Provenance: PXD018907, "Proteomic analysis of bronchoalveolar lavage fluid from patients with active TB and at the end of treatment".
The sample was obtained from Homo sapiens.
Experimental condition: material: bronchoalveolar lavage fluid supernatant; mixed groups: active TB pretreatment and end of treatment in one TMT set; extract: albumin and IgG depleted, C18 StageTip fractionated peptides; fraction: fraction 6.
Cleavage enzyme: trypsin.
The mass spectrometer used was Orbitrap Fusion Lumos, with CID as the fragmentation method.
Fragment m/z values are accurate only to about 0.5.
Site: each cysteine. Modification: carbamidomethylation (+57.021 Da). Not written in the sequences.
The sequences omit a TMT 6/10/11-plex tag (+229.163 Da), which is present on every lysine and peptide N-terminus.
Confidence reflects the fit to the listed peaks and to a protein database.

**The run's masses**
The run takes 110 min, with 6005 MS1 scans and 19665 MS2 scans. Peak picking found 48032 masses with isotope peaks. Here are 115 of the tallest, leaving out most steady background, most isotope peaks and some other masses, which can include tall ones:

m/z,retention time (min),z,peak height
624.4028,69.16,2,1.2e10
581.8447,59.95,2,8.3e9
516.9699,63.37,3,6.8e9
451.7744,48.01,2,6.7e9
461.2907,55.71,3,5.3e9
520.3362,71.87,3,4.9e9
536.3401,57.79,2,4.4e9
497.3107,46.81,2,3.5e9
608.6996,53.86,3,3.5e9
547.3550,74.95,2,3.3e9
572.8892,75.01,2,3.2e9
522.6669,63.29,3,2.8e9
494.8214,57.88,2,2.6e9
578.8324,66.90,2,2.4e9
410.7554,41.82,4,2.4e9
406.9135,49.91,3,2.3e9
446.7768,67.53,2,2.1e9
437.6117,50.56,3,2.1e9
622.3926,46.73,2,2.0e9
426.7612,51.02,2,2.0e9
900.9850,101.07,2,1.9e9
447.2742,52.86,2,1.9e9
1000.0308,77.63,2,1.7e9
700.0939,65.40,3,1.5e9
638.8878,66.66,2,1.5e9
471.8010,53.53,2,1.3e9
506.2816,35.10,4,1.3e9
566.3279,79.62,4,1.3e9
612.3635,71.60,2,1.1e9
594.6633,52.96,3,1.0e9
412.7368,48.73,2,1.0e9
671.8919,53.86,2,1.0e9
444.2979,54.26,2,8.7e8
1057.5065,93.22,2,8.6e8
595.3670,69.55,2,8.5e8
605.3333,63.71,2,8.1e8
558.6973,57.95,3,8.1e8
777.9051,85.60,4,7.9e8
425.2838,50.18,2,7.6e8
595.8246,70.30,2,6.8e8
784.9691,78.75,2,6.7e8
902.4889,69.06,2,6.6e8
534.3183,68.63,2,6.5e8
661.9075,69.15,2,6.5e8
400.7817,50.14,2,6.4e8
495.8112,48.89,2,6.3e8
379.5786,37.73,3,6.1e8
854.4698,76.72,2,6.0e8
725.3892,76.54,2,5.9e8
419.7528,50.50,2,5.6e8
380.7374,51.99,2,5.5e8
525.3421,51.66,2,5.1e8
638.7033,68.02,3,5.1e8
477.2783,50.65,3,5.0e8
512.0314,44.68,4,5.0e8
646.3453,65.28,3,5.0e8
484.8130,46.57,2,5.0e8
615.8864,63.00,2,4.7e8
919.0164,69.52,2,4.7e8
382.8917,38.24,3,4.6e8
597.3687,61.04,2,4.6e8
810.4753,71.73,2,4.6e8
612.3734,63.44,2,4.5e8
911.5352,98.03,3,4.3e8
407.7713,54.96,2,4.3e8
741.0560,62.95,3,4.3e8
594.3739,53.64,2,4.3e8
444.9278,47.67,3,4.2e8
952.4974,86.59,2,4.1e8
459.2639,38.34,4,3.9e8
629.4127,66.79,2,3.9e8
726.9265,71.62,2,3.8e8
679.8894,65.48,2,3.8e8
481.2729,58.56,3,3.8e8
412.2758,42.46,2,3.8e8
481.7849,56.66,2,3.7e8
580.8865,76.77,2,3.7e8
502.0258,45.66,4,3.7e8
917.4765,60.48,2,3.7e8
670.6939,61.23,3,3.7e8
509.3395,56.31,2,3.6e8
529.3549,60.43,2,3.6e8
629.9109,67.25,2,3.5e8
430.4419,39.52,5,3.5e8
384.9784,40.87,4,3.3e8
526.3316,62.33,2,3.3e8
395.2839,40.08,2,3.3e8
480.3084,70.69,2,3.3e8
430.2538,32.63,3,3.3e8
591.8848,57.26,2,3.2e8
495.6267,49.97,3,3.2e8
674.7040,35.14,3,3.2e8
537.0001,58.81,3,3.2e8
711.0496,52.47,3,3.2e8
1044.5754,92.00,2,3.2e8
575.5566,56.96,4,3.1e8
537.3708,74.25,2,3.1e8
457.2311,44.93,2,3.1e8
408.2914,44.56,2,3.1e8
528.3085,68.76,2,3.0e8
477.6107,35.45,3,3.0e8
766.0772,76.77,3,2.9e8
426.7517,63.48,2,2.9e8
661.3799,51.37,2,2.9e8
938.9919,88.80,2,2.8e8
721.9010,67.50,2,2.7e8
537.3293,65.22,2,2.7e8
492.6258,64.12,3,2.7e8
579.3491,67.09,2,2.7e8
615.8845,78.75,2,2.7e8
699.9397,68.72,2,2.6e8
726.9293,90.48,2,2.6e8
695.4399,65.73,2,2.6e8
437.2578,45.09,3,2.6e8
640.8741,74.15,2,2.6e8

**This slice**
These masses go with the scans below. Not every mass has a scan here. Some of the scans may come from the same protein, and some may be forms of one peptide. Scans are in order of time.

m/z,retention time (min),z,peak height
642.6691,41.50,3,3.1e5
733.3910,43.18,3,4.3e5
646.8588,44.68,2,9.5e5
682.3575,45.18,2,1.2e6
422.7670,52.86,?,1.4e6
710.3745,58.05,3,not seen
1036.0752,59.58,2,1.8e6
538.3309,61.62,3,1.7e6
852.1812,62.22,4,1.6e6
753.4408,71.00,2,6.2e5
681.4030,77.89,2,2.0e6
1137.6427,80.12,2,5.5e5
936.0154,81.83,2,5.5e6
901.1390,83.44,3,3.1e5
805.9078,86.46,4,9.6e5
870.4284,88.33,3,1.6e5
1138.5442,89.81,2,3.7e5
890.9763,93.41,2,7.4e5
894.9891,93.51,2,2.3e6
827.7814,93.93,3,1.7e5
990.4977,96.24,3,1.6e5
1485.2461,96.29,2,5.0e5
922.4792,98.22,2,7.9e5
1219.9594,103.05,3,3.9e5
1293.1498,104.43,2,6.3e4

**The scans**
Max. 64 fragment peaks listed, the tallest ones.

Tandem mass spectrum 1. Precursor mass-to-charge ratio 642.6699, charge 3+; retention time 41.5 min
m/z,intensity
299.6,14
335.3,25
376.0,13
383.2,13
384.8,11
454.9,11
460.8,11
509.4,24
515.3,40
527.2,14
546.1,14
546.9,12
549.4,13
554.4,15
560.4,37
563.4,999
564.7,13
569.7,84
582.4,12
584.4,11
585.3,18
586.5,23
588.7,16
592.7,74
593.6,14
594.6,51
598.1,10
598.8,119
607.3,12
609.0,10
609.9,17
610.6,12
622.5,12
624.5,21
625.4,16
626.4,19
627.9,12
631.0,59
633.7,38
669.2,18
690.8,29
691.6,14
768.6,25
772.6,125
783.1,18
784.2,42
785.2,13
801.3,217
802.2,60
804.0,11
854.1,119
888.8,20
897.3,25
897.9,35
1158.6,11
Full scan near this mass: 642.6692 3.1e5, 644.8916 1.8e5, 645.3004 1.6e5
Match: CHAAVKPGTYYSN
Est. probability: 99%
From: Mucin-5AC (MUC5AC, P98088)
Peak assignments:
- b6++, 563.4
- y7+, 801.3
- b10++, 772.6
- b12+++, 598.8
- b11++, 854.1
- b11+++, 569.7
- y7+ M+1, 802.2
- b12++, 897.9
- b9++, 690.8
- b4++, 335.3

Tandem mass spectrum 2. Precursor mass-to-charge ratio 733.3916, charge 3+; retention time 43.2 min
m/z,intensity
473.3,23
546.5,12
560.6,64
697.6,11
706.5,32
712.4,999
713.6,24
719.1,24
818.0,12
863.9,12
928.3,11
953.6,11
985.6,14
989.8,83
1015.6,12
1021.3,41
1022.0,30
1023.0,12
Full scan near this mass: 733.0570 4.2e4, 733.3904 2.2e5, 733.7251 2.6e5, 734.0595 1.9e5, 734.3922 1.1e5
Match: DGVCTKPM(+15.99)TTCPK
Est. probability: 90%
From: Mucin-5AC (MUC5AC, P98088)
Peak assignments:
- b6++, 560.6
- y8++, 719.1

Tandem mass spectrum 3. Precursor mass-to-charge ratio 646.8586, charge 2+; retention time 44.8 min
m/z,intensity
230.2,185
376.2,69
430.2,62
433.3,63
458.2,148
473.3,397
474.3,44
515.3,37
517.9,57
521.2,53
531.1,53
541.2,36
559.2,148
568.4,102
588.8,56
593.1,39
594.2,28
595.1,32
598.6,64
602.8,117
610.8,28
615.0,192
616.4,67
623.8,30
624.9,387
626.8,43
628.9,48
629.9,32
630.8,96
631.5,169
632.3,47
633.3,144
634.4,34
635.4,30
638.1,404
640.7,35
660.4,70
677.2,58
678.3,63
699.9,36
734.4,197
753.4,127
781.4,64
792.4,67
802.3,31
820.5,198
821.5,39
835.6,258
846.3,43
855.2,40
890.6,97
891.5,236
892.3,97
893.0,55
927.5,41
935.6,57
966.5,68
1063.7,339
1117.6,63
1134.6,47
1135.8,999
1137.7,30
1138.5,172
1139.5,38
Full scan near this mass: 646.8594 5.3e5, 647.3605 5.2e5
Match: PMTTCPK
Est. probability: 99%
From: Mucin-5AC (MUC5AC, P98088)
Peak assignments:
- precursor-H2O++, 638.1
- y2+, 473.3
- b5+, 820.5
- y4+, 734.4
- b2+, 458.2
- b3+, 559.2
- y3+, 633.3
- b4+, 660.4
- y1+, 376.2
- y6+, 966.5
- y3-NH3+, 616.4
- a2+, 430.2
- y2+ M+1, 474.3
- b5+ M+1, 821.5
- b3-H2O+, 541.2
- y3+ M+1, 634.4
- b5-H2O+, 802.3

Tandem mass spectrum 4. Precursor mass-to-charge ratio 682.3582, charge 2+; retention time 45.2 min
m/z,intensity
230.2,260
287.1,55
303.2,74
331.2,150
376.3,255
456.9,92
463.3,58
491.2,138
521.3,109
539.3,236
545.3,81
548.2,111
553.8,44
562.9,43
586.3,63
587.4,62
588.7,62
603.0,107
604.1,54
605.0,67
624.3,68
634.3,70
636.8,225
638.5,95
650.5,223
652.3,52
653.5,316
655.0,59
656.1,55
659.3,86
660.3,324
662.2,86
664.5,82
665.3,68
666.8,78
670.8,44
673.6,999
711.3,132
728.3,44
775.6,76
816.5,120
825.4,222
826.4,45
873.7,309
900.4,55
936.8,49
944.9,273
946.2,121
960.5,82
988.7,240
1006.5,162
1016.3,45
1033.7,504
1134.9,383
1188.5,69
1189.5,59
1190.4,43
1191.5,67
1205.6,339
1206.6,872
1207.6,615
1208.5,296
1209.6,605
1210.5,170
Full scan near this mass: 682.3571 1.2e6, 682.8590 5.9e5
Match: TCGYNYK
Est. probability: 99%
From: Voltage-gated chloride channel TMC4 (TMC4, Q7Z404)
Peak assignments:
- precursor-H2O++, 673.6
- y6+, 1033.7
- y3+, 653.5
- y5+, 873.7
- y1+, 376.3
- y2+, 539.3
- b5+, 825.4
- b1+, 331.2
- b2+, 491.2
- b4+, 711.3
- y4+, 816.5
- b3+, 548.2
- y2-H2O+, 521.3
- a1+, 303.2
- a2+, 463.3
- b5+ M+1, 826.4

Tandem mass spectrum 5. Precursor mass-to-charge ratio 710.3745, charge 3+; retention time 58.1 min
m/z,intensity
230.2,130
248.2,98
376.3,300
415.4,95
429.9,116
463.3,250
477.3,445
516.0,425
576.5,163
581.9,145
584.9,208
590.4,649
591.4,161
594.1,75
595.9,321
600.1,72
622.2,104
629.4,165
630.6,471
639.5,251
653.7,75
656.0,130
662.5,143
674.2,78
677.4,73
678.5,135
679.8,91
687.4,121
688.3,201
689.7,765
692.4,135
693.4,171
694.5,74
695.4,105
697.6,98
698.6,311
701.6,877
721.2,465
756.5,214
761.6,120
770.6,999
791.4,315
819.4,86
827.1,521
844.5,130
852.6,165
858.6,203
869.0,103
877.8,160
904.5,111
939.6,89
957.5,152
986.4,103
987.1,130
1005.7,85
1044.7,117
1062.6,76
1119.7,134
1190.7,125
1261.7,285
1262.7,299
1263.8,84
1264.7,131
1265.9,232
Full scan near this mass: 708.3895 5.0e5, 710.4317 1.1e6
Match: QYTVHGDCSYVLTK
Est. probability: 99%
From: Mucin-5AC (MUC5AC, P98088)
Peak assignments:
- b11++, 770.6
- y4+, 689.7
- y3+, 590.4
- b12++, 827.1
- b10++, 721.2
- y2+, 477.3
- b7++, 516.0
- b8++, 595.9
- y1+, 376.3
- b9++, 639.5
- b5+, 858.6
- a4+, 693.4
- y5+, 852.6
- y3+ M+1, 591.4
- b13++ or y13-H2O++, 877.8
- b11-H2O++, 761.6
- b5++, 429.9
- y6+, 939.6

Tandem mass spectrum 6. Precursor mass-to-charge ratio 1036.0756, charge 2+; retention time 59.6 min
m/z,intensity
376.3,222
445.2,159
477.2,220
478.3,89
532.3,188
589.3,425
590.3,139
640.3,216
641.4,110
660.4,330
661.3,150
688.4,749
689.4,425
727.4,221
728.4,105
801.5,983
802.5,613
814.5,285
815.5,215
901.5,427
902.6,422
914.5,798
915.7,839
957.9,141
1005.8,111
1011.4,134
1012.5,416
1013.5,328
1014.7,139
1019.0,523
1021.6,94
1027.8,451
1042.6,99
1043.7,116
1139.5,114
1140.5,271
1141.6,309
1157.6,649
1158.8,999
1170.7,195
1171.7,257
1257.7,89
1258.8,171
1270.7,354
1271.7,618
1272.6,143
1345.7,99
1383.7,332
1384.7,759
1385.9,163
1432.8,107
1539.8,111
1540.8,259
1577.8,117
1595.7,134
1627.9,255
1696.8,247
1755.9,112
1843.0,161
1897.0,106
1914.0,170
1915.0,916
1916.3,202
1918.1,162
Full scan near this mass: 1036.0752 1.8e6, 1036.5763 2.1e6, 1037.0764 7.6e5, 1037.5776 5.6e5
Match: SQSGVLIQQSSSYTK
Est. probability: 99%
From: Mucin-5AC (MUC5AC, P98088)
Peak assignments:
- b6+, 801.5
- b7+, 914.5
- b5+, 688.4
- y8+, 1157.6
- b6+ M+1, 802.5
- y6+, 901.5
- b5+ M+1, 689.4
- b4+, 589.3
- y7-NH3+, 1012.5
- y9+, 1270.7
- y10+, 1383.7
- a5+, 660.4
- y7-NH3+ M+1, 1013.5
- y5+, 814.5
- y8-NH3+, 1140.5
- y1+, 376.3
- y4+, 727.4
- y2+, 477.2
- y3+, 640.3
- b9+, 1170.7
- b3+, 532.3
- b2+, 445.2
- b4+ M+1, 590.3
- b13-NH3+, 1577.8
- y8-H2O+, 1139.5
- y12+, 1539.8
- y3+ M+1, 641.4
- y4+ M+1, 728.4
- b8+, 1042.6
- y2+ M+1, 478.3
- b10+, 1257.7

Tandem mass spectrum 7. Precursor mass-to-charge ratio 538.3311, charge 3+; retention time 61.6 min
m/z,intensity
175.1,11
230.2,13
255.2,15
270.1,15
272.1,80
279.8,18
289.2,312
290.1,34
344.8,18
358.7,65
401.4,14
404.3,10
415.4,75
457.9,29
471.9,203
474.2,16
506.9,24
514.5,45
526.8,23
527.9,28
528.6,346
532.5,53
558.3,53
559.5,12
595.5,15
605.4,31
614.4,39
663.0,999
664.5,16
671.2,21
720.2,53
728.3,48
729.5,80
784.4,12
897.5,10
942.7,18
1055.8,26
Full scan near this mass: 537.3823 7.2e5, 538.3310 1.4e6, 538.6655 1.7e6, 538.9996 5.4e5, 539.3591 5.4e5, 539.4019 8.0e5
Match: KELLLPGN(+0.98)NR
Est. probability: 98%
From: Intercellular adhesion molecule 1 (ICAM1, P05362)
Peak assignments:
- b8++, 663.0
- b5++, 528.6
- y2+, 289.2
- b4++, 471.9
- y2-NH3+, 272.1
- b3++, 415.4
- b2++, 358.7
- b9++, 720.2
- y5+, 558.3
- precursor-H2O+++, 532.5
- b7++, 605.4
- b5+, 1055.8
- y6+, 671.2
- b4+, 942.7
- y8+, 897.5

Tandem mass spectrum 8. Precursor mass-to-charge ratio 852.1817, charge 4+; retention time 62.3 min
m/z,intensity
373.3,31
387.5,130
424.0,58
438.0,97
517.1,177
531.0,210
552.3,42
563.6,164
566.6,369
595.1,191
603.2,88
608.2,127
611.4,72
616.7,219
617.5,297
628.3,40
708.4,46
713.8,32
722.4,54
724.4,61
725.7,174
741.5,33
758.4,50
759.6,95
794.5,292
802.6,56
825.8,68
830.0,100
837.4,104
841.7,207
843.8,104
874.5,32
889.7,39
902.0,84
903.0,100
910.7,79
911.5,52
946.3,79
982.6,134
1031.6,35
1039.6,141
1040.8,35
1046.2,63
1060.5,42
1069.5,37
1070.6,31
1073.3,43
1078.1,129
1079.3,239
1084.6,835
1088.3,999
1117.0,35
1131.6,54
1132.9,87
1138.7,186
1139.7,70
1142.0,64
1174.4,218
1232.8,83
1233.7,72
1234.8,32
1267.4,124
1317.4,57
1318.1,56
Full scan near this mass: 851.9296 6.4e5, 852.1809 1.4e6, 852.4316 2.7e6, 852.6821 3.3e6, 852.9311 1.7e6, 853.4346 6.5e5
Match: KGETWATPNCSEATCEGNNVISLRPR
Est. probability: 99%
From: Mucin-5AC (MUC5AC, P98088)
Peak assignments:
- b6++, 566.6
- b5++, 531.0
- y19+++, 725.7
- y10++, 563.6
- b3++, 387.5
- b25+++, 1078.1
- b4++, 438.0
- y16++, 902.0
- b7+, 1232.8
- b12++, 910.7
- y5-NH3+, 611.4
- b7+ M+1, 1233.7
- y6-NH3+, 724.4
- y23++, 1317.4
- b10++, 802.6
- b6+, 1131.6
- b9++, 722.4
- y13++, 758.4
- b5+, 1060.5
- y5+, 628.3
- y6+, 741.5
- b4+, 874.5

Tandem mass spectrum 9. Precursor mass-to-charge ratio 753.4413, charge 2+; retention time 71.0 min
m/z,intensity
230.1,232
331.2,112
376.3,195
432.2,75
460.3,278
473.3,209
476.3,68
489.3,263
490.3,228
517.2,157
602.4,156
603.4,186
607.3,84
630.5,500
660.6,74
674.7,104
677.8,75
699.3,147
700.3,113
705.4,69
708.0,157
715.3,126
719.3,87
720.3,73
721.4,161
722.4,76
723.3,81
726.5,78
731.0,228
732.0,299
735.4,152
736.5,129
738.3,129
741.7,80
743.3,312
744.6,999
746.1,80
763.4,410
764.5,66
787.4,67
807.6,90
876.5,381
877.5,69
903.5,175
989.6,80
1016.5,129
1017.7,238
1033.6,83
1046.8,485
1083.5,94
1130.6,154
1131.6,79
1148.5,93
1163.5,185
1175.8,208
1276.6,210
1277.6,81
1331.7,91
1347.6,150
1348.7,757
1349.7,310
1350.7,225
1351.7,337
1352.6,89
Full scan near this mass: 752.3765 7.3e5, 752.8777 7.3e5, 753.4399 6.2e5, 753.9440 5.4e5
Match: TEGLICLNK
Est. probability: 99%
From: Mucin-5AC (MUC5AC, P98088)
Peak assignments:
- precursor-H2O++, 744.6
- b4+, 630.5
- y7+, 1046.8
- y4+, 763.4
- y5+, 876.5
- b5+, 743.3
- b2+, 460.3
- a3+, 489.3
- y2+, 490.3
- y2-NH3+, 473.3
- y1+, 376.3
- y3+, 603.4
- b6+, 903.5
- b3+, 517.2
- b8+, 1130.6
- b7+, 1016.5
- b1+, 331.2
- y6+, 989.6
- b8+ M+1, 1131.6
- b5-NH3+, 726.5
- a2+, 432.2
- y5+ M+1, 877.5
- y4+ M+1, 764.5

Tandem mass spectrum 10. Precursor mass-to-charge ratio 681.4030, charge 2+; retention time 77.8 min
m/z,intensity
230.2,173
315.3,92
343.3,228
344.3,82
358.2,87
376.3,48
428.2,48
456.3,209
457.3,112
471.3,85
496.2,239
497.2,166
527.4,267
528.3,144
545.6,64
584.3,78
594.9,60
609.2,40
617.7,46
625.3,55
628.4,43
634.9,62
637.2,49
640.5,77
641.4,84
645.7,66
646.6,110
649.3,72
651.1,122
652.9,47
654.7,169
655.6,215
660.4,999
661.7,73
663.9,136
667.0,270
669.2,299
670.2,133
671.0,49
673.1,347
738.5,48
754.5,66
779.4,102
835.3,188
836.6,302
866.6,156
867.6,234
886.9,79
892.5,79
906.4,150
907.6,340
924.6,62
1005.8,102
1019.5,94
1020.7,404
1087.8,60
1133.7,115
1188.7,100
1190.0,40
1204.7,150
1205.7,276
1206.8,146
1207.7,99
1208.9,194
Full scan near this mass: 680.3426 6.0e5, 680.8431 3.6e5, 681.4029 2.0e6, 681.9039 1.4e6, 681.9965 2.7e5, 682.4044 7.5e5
Match: LIAPLEGYTR
Est. probability: 99%
From: Voltage-gated chloride channel TMC4 (TMC4, Q7Z404)
Peak assignments:
- b3+, 527.4
- y4+, 496.2
- b1+, 343.3
- b2+, 456.3
- y7+, 835.3
- b6+, 866.6
- y8+, 906.4
- y9+, 1019.5
- a1+, 315.3
- y5+, 625.3
- y6+, 738.5
- a2+, 428.2

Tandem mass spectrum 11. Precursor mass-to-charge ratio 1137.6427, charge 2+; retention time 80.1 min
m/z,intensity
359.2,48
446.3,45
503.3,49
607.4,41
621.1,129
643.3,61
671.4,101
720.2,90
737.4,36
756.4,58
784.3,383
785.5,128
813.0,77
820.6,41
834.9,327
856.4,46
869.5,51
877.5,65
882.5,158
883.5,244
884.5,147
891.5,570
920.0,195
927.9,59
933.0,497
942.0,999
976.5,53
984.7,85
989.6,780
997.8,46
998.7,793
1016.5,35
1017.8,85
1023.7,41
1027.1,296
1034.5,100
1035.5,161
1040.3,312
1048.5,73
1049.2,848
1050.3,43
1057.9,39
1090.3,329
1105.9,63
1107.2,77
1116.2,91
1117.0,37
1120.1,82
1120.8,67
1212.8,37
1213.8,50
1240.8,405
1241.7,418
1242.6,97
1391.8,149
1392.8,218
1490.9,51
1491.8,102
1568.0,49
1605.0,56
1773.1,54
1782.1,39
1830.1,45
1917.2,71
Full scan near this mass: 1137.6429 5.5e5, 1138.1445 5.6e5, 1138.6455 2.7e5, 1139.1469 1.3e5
Match: ESGPALVKPTQTLTLTC
Est. probability: 99%
From: Immunoglobulin heavy variable 2-70D (IGHV2-70D, A0A0C4DH43) (or a close relative)
Peak assignments:
- b14++, 942.0
- b13++, 891.5
- b8+, 1240.8
- b6+, 784.3
- b12++, 834.9
- b7+, 883.5
- y10+, 1391.8
- b7+ M+1, 884.5
- b8++, 621.1
- b6+ M+1, 785.5
- b5+, 671.4
- y9+, 1034.5
- b10++, 720.2
- y14-H2O++, 877.5
- a5+, 643.3
- a6+, 756.4
- y11+, 1490.9
- b3+, 503.3
- b1+, 359.2
- b2+, 446.3
- y5+, 607.4
- a8+, 1212.8
- y9-H2O+, 1016.5

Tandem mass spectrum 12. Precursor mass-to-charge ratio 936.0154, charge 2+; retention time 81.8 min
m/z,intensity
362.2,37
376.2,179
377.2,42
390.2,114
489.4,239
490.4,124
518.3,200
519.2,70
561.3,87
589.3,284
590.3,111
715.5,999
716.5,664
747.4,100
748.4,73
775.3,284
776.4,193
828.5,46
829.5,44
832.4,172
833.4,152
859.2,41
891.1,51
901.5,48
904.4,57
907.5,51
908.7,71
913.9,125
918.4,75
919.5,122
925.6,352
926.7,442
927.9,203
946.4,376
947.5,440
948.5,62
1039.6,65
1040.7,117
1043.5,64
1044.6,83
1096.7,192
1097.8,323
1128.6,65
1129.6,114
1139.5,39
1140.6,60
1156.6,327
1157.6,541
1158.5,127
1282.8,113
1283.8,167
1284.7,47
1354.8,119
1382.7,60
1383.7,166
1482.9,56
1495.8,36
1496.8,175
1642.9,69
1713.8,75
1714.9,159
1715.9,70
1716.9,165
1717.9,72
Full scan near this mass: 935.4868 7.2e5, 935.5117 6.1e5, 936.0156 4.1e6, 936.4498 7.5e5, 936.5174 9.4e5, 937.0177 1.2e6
Match: CQAWGNPLPELK
Est. probability: 99%
From: Intercellular adhesion molecule 1 (ICAM1, P05362)
Peak assignments:
- y4+, 715.5
- precursor-H2O++, 926.7
- b6+, 946.4
- y6+, 925.6
- b8+, 1156.6
- b3+, 589.3
- b4+, 775.3
- y2+, 489.4
- b2+, 518.3
- y8+, 1096.7
- y1+, 376.2
- b5+, 832.4
- b1+, 390.2
- y9+, 1282.8
- b3+ M+1, 590.3
- a4+, 747.4
- a3+, 561.3
- a6+, 918.4
- y6-NH3+, 908.7
- b2+ M+1, 519.2
- y7+, 1039.6
- a8+, 1128.6
- b7+, 1043.5
- b10+, 1382.7
- y6-H2O+, 907.5
- y5+, 828.5
- y1+ M+1, 377.2
- b8-NH3+, 1139.5
- a1+, 362.2
- b11+, 1495.8

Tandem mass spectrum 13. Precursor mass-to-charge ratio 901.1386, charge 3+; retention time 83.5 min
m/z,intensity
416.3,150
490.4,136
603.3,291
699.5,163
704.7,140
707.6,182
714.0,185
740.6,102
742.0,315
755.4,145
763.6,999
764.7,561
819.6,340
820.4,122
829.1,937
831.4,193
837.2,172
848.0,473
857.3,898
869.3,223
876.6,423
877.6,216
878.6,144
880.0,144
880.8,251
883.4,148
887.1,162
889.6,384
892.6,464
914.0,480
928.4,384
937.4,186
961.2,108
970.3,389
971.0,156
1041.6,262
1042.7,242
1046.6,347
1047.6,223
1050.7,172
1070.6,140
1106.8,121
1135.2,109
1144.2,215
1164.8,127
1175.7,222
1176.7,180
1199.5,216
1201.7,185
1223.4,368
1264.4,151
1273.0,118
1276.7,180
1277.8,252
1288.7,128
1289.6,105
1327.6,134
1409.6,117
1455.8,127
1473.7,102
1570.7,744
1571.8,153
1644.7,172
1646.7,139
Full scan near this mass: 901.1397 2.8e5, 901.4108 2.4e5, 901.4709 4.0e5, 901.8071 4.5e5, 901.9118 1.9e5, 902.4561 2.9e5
Relative to scan 9, the neutral mass is about 1195.53 Da heavier. The peaks in common include scan 9's y2+, y3+, y4+, y5+ and y7+.
Match: ADLGQDVICSHTEGLICLNK
Est. probability: 99%
From: Mucin-5AC (MUC5AC, P98088)
Peak assignments:
- y4+, 763.6
- b14++, 857.3
- y4+ M+1, 764.7
- b14-H2O++, 848.0
- y5+, 876.6
- b16++, 970.3
- b7+, 928.4
- y7+, 1046.6
- b13-H2O++, 819.6
- y3+, 603.3
- b8+, 1041.6
- y7+ M+1, 1047.6
- y8+, 1175.7
- y5+ M+1, 877.6
- y12++, 831.4
- y14++, 937.4
- b9+, 1201.7
- y10++, 707.6
- y9+, 1276.7
- y8+ M+1, 1176.7
- b2+, 416.3
- y2+, 490.4
- b10+, 1288.7
- b18++, 1106.8
- b16-H2O++, 961.2
- b10+ M+1, 1289.6

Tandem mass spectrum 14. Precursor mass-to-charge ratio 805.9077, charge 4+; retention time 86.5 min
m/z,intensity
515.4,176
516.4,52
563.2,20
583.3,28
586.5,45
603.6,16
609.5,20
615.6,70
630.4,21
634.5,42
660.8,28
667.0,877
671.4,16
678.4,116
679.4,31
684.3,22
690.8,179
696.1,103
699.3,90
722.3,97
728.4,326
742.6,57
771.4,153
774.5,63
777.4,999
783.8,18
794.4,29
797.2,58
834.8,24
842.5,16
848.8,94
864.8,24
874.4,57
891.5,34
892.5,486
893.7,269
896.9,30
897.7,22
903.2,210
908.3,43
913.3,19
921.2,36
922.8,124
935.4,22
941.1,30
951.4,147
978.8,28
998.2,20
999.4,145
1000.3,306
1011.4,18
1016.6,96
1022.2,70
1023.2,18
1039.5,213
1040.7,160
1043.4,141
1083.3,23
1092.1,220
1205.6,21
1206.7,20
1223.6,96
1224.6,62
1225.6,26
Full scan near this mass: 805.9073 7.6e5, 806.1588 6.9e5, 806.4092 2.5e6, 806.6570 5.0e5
Match: WFDVDFPSPGPHGGDKETYN(+0.98)NIIR
Est. probability: 65%
Alternatives: WFDVDFPSPGPHGGDKETYNN(+0.98)IIR (prob. 30%)
Positional isomers that this scan does not fully resolve.
From: Mucin-5AC (MUC5AC, P98088)
Peak assignments, assuming the first:
- b4+, 777.4
- y16+++, 667.0
- b5+, 892.5
- y18+++, 728.4
- b6+, 1039.5
- b20+++, 903.2
- y9++, 690.8
- y4+, 515.4
- b6+ M+1, 1040.7
- y15++, 951.4
- y16++, 999.4
- y17++, 1043.4
- y14++, 922.8
- b3+, 678.4
- y17+++, 696.1
- b8+, 1223.6
- y21+++, 848.8
- b8+ M+1, 1224.6
- y4+ M+1, 516.4
- b3+ M+1, 679.4
- y5+, 630.4

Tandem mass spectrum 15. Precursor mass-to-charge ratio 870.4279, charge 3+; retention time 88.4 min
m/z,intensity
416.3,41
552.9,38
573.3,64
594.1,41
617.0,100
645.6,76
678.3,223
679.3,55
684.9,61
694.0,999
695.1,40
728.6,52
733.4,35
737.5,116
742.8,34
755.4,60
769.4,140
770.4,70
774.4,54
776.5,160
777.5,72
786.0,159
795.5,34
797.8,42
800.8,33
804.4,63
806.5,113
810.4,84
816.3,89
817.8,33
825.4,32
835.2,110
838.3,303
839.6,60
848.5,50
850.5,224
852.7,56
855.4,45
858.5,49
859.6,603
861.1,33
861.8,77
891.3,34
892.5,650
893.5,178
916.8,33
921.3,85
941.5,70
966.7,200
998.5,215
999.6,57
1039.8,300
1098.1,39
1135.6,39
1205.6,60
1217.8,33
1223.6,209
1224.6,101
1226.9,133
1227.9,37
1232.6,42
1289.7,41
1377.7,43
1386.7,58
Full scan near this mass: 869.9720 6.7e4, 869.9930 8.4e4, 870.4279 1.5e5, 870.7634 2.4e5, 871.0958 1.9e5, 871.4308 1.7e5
Match: WFDVDFPSPGPHGGDKETY
Est. probability: 99%
From: Mucin-5AC (MUC5AC, P98088)
Peak assignments:
- y11++, 694.0
- b5+, 892.5
- y14++, 859.6
- y14-H2O++, 850.5
- b3+, 678.3
- y7+, 998.5
- b8+, 1223.6
- y16++, 966.7
- b5+ M+1, 893.5
- b17+++, 776.5
- y13++, 786.0
- y4+, 769.4
- y12++, 737.5
- b12++, 806.5
- b13++, 835.2
- b8+ M+1, 1224.6
- y9++, 617.0
- b15++, 921.3
- b18+++, 810.4
- y10++, 645.6
- y6+, 941.5
- y4+ M+1, 770.4
- y11+, 1386.7
- y7+ M+1, 999.6
- b3+ M+1, 679.3
- b10+, 1377.7
- y9+, 1232.6
- y10+, 1289.7
- b1+, 416.3
- y8+, 1135.6

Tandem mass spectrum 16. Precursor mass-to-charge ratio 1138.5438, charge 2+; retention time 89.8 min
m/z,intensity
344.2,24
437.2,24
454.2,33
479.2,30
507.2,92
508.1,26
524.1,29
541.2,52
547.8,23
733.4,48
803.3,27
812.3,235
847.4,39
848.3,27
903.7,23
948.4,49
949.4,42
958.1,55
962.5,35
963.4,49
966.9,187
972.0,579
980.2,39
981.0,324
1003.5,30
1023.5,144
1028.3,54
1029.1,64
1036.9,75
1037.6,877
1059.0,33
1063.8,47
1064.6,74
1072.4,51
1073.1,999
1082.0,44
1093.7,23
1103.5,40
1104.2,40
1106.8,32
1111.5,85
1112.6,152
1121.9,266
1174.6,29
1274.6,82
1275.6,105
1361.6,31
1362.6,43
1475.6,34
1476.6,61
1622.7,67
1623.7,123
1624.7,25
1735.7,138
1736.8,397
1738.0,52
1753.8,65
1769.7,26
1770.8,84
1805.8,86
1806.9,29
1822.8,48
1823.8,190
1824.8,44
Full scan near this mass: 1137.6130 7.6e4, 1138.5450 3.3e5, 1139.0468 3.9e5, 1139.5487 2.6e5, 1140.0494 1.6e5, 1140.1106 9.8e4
Match: NYPENTYYSNFISHLAN
Est. probability: 99%
From: Carbonic anhydrase 6 (CA6, P23280)
Peak assignments:
- b14++, 981.0
- y16++, 966.9
- b12+, 1735.7
- b2+, 507.2
- b13-NH3+, 1805.8
- b7+, 1111.5
- b8+, 1274.6
- b11+, 1622.7
- y5+, 541.2
- b6+, 948.4
- b4+, 733.4
- b13+, 1822.8
- b5+, 847.4
- b10+, 1475.6
- y4+, 454.2
- b9+, 1361.6
- a2+, 479.2
- b13-NH3+ M+1, 1806.9
- y5-NH3+, 524.1
- b5+ M+1, 848.3
- y15+, 1769.7
- b2+ M+1, 508.1
- b1+, 344.2
- y4-NH3+, 437.2

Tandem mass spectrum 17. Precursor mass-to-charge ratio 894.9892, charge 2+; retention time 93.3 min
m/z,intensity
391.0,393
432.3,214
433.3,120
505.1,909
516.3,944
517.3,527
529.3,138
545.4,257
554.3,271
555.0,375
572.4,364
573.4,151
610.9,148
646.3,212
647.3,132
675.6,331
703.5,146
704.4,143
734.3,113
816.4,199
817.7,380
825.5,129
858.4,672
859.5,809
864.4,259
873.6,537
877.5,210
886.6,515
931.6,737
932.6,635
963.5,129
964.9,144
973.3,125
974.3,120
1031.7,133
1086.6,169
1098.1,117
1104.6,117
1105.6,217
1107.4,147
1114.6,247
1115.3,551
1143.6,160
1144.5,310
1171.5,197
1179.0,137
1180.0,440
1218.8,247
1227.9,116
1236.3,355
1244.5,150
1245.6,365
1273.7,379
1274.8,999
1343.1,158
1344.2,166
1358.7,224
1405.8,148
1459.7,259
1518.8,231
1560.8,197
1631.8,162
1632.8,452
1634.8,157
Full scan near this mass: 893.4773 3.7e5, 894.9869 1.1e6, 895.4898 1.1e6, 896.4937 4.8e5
Match: TTLTGLDVQDMLPR
Est. probability: 99%
From: Carbonic anhydrase 6 (CA6, P23280)
Peak assignments:
- y4+, 516.3
- b7+, 931.6
- y7+, 858.4
- b10+, 1273.7
- y10++, 572.4
- b3+, 545.4
- b2+, 432.3
- b4+, 646.3
- b6+, 816.4
- y9+, 1086.6
- y10+, 1143.6
- y11+, 1244.5
- b5+, 703.5
- y8+, 973.3

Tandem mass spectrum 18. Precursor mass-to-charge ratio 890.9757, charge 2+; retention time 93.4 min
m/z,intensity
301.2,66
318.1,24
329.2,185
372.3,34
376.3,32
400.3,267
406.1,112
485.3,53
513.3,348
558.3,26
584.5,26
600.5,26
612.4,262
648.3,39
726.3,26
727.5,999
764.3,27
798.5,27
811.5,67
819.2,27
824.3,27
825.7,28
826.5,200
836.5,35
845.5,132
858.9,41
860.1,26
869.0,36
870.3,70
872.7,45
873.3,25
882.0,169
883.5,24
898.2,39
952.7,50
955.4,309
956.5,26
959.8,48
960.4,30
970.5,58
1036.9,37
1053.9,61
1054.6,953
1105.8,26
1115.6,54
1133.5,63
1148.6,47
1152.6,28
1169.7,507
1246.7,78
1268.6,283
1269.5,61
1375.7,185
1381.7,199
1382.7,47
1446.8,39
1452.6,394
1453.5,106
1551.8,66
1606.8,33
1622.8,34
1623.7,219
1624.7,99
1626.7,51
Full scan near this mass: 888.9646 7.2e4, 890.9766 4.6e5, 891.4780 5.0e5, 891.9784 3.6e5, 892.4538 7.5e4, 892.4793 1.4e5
Match: VALVDVGSYLEACR
Est. probability: 99%
From: Mucin-5AC (MUC5AC, P98088)
Peak assignments:
- b5+, 727.5
- y9+, 1054.6
- y10+, 1169.7
- y13+, 1452.6
- b3+, 513.3
- y8+, 955.4
- y11+, 1268.6
- b2+, 400.3
- b4+, 612.4
- b6+, 826.5
- y12+, 1381.7
- b11+, 1375.7
- b1+, 329.2
- precursor-H2O++, 882.0
- y3+, 406.1
- y13+ M+1, 1453.5
- b10+, 1246.7
- y6+, 811.5
- a1+, 301.2
- b9+, 1133.5
- y11+ M+1, 1269.5
- b8+, 970.5
- b9-H2O+, 1115.6
- a3+, 485.3
- b8-H2O+, 952.7
- y12+ M+1, 1382.7
- y5+, 648.3
- b12+, 1446.8
- a2+, 372.3
- b13+, 1606.8
- y10-NH3+, 1152.6
- a6+, 798.5
- y8+ M+1, 956.5
- a4+, 584.5
- y2-NH3+, 318.1
- b7+, 883.5

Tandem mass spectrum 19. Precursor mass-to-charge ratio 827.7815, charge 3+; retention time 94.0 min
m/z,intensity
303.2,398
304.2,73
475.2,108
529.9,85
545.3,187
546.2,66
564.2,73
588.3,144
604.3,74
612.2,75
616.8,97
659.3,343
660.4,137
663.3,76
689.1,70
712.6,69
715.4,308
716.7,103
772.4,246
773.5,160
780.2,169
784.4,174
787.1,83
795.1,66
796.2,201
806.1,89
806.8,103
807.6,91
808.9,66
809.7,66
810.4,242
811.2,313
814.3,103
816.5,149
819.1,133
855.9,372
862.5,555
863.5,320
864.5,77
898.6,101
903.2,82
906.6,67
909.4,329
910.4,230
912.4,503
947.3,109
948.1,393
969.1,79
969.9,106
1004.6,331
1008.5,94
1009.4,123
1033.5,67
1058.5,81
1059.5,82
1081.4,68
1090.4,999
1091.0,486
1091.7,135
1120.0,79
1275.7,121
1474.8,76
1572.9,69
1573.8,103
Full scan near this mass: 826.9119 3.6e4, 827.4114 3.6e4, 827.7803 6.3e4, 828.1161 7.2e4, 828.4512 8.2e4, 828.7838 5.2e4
Match: SLDGLFPVSEAQVHLALGDQR
Est. probability: 99%
From: Intercellular adhesion molecule 1 (ICAM1, P05362)
Peak assignments:
- b19++, 1090.4
- b6+, 862.5
- b15++, 912.4
- y2+, 303.2
- b14++, 855.9
- y6+, 659.3
- b17++, 1004.6
- y8+, 909.4
- b6+ M+1, 863.5
- b5+, 715.4
- y7+, 772.4
- y15++, 810.4
- y8+ M+1, 910.4
- b3+, 545.3
- y7+ M+1, 773.5
- y5+, 588.3
- y6+ M+1, 660.4
- b16++, 947.3
- y4+, 475.2
- y9+, 1008.5
- b8++, 529.9
- b13++, 787.1
- b15-H2O++, 903.2
- b8+, 1058.5
- y18++, 969.1
- y11++, 604.3
- b13+, 1572.9
- y13++, 712.6
- b3+ M+1, 546.2

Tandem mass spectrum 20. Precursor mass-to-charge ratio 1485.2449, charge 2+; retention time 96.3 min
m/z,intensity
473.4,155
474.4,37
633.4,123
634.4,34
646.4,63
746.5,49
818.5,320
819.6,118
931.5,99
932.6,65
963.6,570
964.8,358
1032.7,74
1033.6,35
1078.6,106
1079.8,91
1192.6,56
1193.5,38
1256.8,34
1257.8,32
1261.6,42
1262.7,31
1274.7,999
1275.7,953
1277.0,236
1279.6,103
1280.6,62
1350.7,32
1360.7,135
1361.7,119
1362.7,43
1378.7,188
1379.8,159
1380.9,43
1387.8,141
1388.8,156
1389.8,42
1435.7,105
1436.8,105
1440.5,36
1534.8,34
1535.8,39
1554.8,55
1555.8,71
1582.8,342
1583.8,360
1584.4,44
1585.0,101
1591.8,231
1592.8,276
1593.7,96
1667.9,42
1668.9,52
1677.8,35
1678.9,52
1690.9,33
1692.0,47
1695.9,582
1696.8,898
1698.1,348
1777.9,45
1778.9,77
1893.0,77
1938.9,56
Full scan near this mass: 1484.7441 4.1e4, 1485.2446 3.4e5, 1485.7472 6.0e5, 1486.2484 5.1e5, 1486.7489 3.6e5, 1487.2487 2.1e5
Match: SLSEGDITCSVGFIPVDGCICPK
Est. probability: 99%
From: Mucin-5AC (MUC5AC, P98088)
Peak assignments:
- y9+, 1274.7
- y9+ M+1, 1275.7
- b14+, 1695.9
- y6+, 963.6
- b13+ M+1, 1583.8
- b13+, 1582.8
- b6+, 818.5
- y12+ M+1, 1592.8
- y12+, 1591.8
- b11+, 1378.7
- b11+ M+1, 1379.8
- y2+, 473.4
- y10+, 1387.8
- b11-H2O+, 1360.7
- y3+, 633.4
- b11-H2O+ M+1, 1361.7
- b6+ M+1, 819.6
- y7+, 1078.6
- b12+, 1435.7
- b12+ M+1, 1436.8
- b10+, 1279.6
- b7+, 931.5
- b8+, 1032.7
- b7+ M+1, 932.6
- b4+, 646.4
- b10+ M+1, 1280.6
- b9+, 1192.6
- a13+, 1554.8
- b14-NH3+, 1678.9
- y4+, 746.5
- y14+, 1777.9
- b10-H2O+, 1261.6
- a14+, 1667.9
- y11+ M+1, 1535.8
- b9+ M+1, 1193.5
- y2+ M+1, 474.4
- b8+ M+1, 1033.6
- b14-H2O+, 1677.8
- y11+, 1534.8
- y3+ M+1, 634.4
- y9-H2O+, 1256.8
- y13+, 1690.9
- a11+, 1350.7
- y9-H2O+ M+1, 1257.8

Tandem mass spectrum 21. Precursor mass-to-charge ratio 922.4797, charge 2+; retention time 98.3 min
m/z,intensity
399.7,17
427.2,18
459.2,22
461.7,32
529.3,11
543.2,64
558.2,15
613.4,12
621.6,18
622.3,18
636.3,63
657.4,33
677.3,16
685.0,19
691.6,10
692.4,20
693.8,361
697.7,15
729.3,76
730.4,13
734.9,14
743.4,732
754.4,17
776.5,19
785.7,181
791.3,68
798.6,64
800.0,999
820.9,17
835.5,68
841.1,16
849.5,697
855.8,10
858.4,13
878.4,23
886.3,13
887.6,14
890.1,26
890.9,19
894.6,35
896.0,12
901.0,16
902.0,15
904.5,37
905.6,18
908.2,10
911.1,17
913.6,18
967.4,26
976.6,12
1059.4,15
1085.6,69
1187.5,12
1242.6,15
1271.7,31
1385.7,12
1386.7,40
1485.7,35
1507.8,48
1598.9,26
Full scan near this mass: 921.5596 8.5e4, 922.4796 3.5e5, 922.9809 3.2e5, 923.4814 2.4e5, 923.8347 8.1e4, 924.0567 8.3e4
Match: NDVVQHYWDVLVQ
Est. probability: 99%
From: Lysosome-associated membrane glycoprotein 2 (LAMP2, P13473)
Peak assignments:
- b11++, 800.0
- b10++, 743.4
- b12++, 849.5
- b9++ or y11++, 693.8
- b7+, 1085.6
- b9+, 1386.7
- b10+, 1485.7
- b4+, 657.4
- b6++, 461.7
- b8+, 1271.7
- b11+, 1598.9
- b2+, 459.2

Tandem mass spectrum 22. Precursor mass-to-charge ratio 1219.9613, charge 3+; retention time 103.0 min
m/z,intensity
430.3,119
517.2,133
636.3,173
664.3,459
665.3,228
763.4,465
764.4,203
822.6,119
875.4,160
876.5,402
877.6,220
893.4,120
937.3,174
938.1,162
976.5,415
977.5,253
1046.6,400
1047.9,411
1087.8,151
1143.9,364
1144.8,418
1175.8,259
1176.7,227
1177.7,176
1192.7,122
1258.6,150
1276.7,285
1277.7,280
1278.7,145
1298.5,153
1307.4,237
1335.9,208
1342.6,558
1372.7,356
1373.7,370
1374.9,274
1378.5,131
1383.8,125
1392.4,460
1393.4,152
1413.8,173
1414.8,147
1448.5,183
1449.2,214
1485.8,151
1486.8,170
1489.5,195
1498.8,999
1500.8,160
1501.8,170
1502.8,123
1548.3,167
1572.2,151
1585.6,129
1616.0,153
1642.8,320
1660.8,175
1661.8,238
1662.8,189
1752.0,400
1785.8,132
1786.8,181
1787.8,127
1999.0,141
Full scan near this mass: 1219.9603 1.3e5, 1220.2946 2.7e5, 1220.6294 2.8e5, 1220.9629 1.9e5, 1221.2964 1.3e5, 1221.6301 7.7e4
Relative to scan 13, the neutral mass is about 956.47 Da heavier. The peaks in common include that scan's y4+, y5+, y7+, y8+, y9+ and y14++. Shifted by that mass, divided by the ion's charge: that scan's b2+ to 1372.7 (b11+ here), b16++ to 1448.5 (b25++ here).
Match: AESFPNTPLADLGQDVICSHTEGLICLNK
Est. probability: 99%
From: Mucin-5AC (MUC5AC, P98088)
Peak assignments:
- y4+, 763.4
- y23++, 1392.4
- b4+, 664.3
- b7+, 976.5
- y26+++, 1047.9
- y5+, 876.5
- y7+, 1046.6
- b11+ M+1, 1373.7
- y18++, 1143.9
- b11+, 1372.7
- y12-H2O+, 1642.8
- y9+, 1276.7
- y9+ M+1, 1277.7
- y8+, 1175.8
- b7+ M+1, 977.5
- b4+ M+1, 665.3
- y8+ M+1, 1176.7
- y5+ M+1, 877.6
- y24++, 1449.2
- y4+ M+1, 764.4
- b25++, 1448.5
- b15+ M+1, 1786.8
- y12+, 1660.8
- y14++, 937.3
- y10+, 1413.8
- b12+ M+1, 1486.8
- y11+ M+1, 1501.8
- b6+, 875.4
- y11+, 1500.8
- b12+, 1485.8
- y10+ M+1, 1414.8
- b3+, 517.2
- b15+, 1785.8
- b15++, 893.4
- b2+, 430.3

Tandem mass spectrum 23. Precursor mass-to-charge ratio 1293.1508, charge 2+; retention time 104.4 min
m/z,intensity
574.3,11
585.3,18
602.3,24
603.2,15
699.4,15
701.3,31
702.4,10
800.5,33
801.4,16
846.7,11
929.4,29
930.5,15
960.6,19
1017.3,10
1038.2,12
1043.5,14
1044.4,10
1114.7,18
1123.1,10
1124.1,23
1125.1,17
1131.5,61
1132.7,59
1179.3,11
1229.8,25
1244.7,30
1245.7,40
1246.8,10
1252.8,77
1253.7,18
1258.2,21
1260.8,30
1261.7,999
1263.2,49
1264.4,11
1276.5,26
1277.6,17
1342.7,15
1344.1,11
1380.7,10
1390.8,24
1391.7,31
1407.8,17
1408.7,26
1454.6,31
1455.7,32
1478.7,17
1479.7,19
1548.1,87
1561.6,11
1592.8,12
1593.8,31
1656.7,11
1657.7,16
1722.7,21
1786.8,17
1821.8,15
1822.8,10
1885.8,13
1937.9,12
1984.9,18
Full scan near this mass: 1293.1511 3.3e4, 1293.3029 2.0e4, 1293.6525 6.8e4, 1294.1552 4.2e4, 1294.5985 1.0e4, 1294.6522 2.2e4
Match: GWEVVESDLYAM(+15.99)NFNPIISR
Est. probability: 90%
From: NAD(P)H dehydrogenase [quinone] 1 (NQO1, P15559)
Peak assignments:
- b8+, 1131.5
- b5+, 800.5
- b4+, 701.3
- b9+, 1244.7
- b6+, 929.4
- b3+, 602.3
- b13-NH3+, 1722.7
- b11+ M+1, 1479.7
- b11+, 1478.7
- b5+ M+1, 801.4
- b6+ M+1, 930.5
- y6+, 699.4
- b4+ M+1, 702.4

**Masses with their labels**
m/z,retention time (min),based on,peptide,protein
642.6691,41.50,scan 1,CHAAVKPGTYYSN,MUC5AC
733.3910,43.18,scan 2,DGVCTKPM(+15.99)TTCPK,MUC5AC
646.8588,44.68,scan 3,PMTTCPK,MUC5AC
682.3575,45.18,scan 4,TCGYNYK,TMC4
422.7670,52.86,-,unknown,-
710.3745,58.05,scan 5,QYTVHGDCSYVLTK,MUC5AC
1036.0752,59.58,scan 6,SQSGVLIQQSSSYTK,MUC5AC
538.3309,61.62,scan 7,KELLLPGN(+0.98)NR,ICAM1
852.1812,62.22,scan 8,KGETWATPNCSEATCEGNNVISLRPR,MUC5AC
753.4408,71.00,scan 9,TEGLICLNK,MUC5AC
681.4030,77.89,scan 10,LIAPLEGYTR,TMC4
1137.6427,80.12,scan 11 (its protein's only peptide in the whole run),ESGPALVKPTQTLTLTC,IGHV2-70D (or a close relative) (rests on one peptide)
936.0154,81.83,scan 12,CQAWGNPLPELK,ICAM1
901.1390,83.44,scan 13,ADLGQDVICSHTEGLICLNK,MUC5AC
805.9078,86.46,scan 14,WFDVDFPSPGPHGGDKETYN(+0.98)NIIR (site uncertain),MUC5AC
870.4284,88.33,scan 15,WFDVDFPSPGPHGGDKETY,MUC5AC
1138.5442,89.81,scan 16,NYPENTYYSNFISHLAN,CA6
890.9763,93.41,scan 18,VALVDVGSYLEACR,MUC5AC
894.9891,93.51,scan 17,TTLTGLDVQDMLPR,CA6
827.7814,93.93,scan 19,SLDGLFPVSEAQVHLALGDQR,ICAM1
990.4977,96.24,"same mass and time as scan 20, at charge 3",SLSEGDITCSVGFIPVDGCICPK,MUC5AC
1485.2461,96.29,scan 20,SLSEGDITCSVGFIPVDGCICPK,MUC5AC
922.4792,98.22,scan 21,NDVVQHYWDVLVQ,LAMP2
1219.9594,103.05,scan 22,AESFPNTPLADLGQDVICSHTEGLICLNK,MUC5AC
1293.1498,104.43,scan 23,GWEVVESDLYAM(+15.99)NFNPIISR,NQO1

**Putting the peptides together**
- Scans 1, 2, 3, 5, 6, 8, 9, 13, 14, 15, 18, 20 and 22: 13 peptides of Mucin-5AC (MUC5AC, P98088). These scans cover residues 164-178, 279-292, 449-462, 644-656, 694-706, 723-745, 1626-1654, 1752-1775 and 4861-4886 of its 5654 residues.
- Scans 4 and 10: 2 peptides of Voltage-gated chloride channel TMC4 (TMC4, Q7Z404). These scans cover residues 413-422 and 465-471 of its 712 residues.
- Scans 7, 12 and 19: 3 peptides of Intercellular adhesion molecule 1 (ICAM1, P05362). These scans cover residues 67-76, 238-258 and 419-430 of its 532 residues.
- Scans 16 and 17: 2 peptides of Carbonic anhydrase 6 (CA6, P23280). These scans cover residues 170-186 and 194-207 of its 308 residues.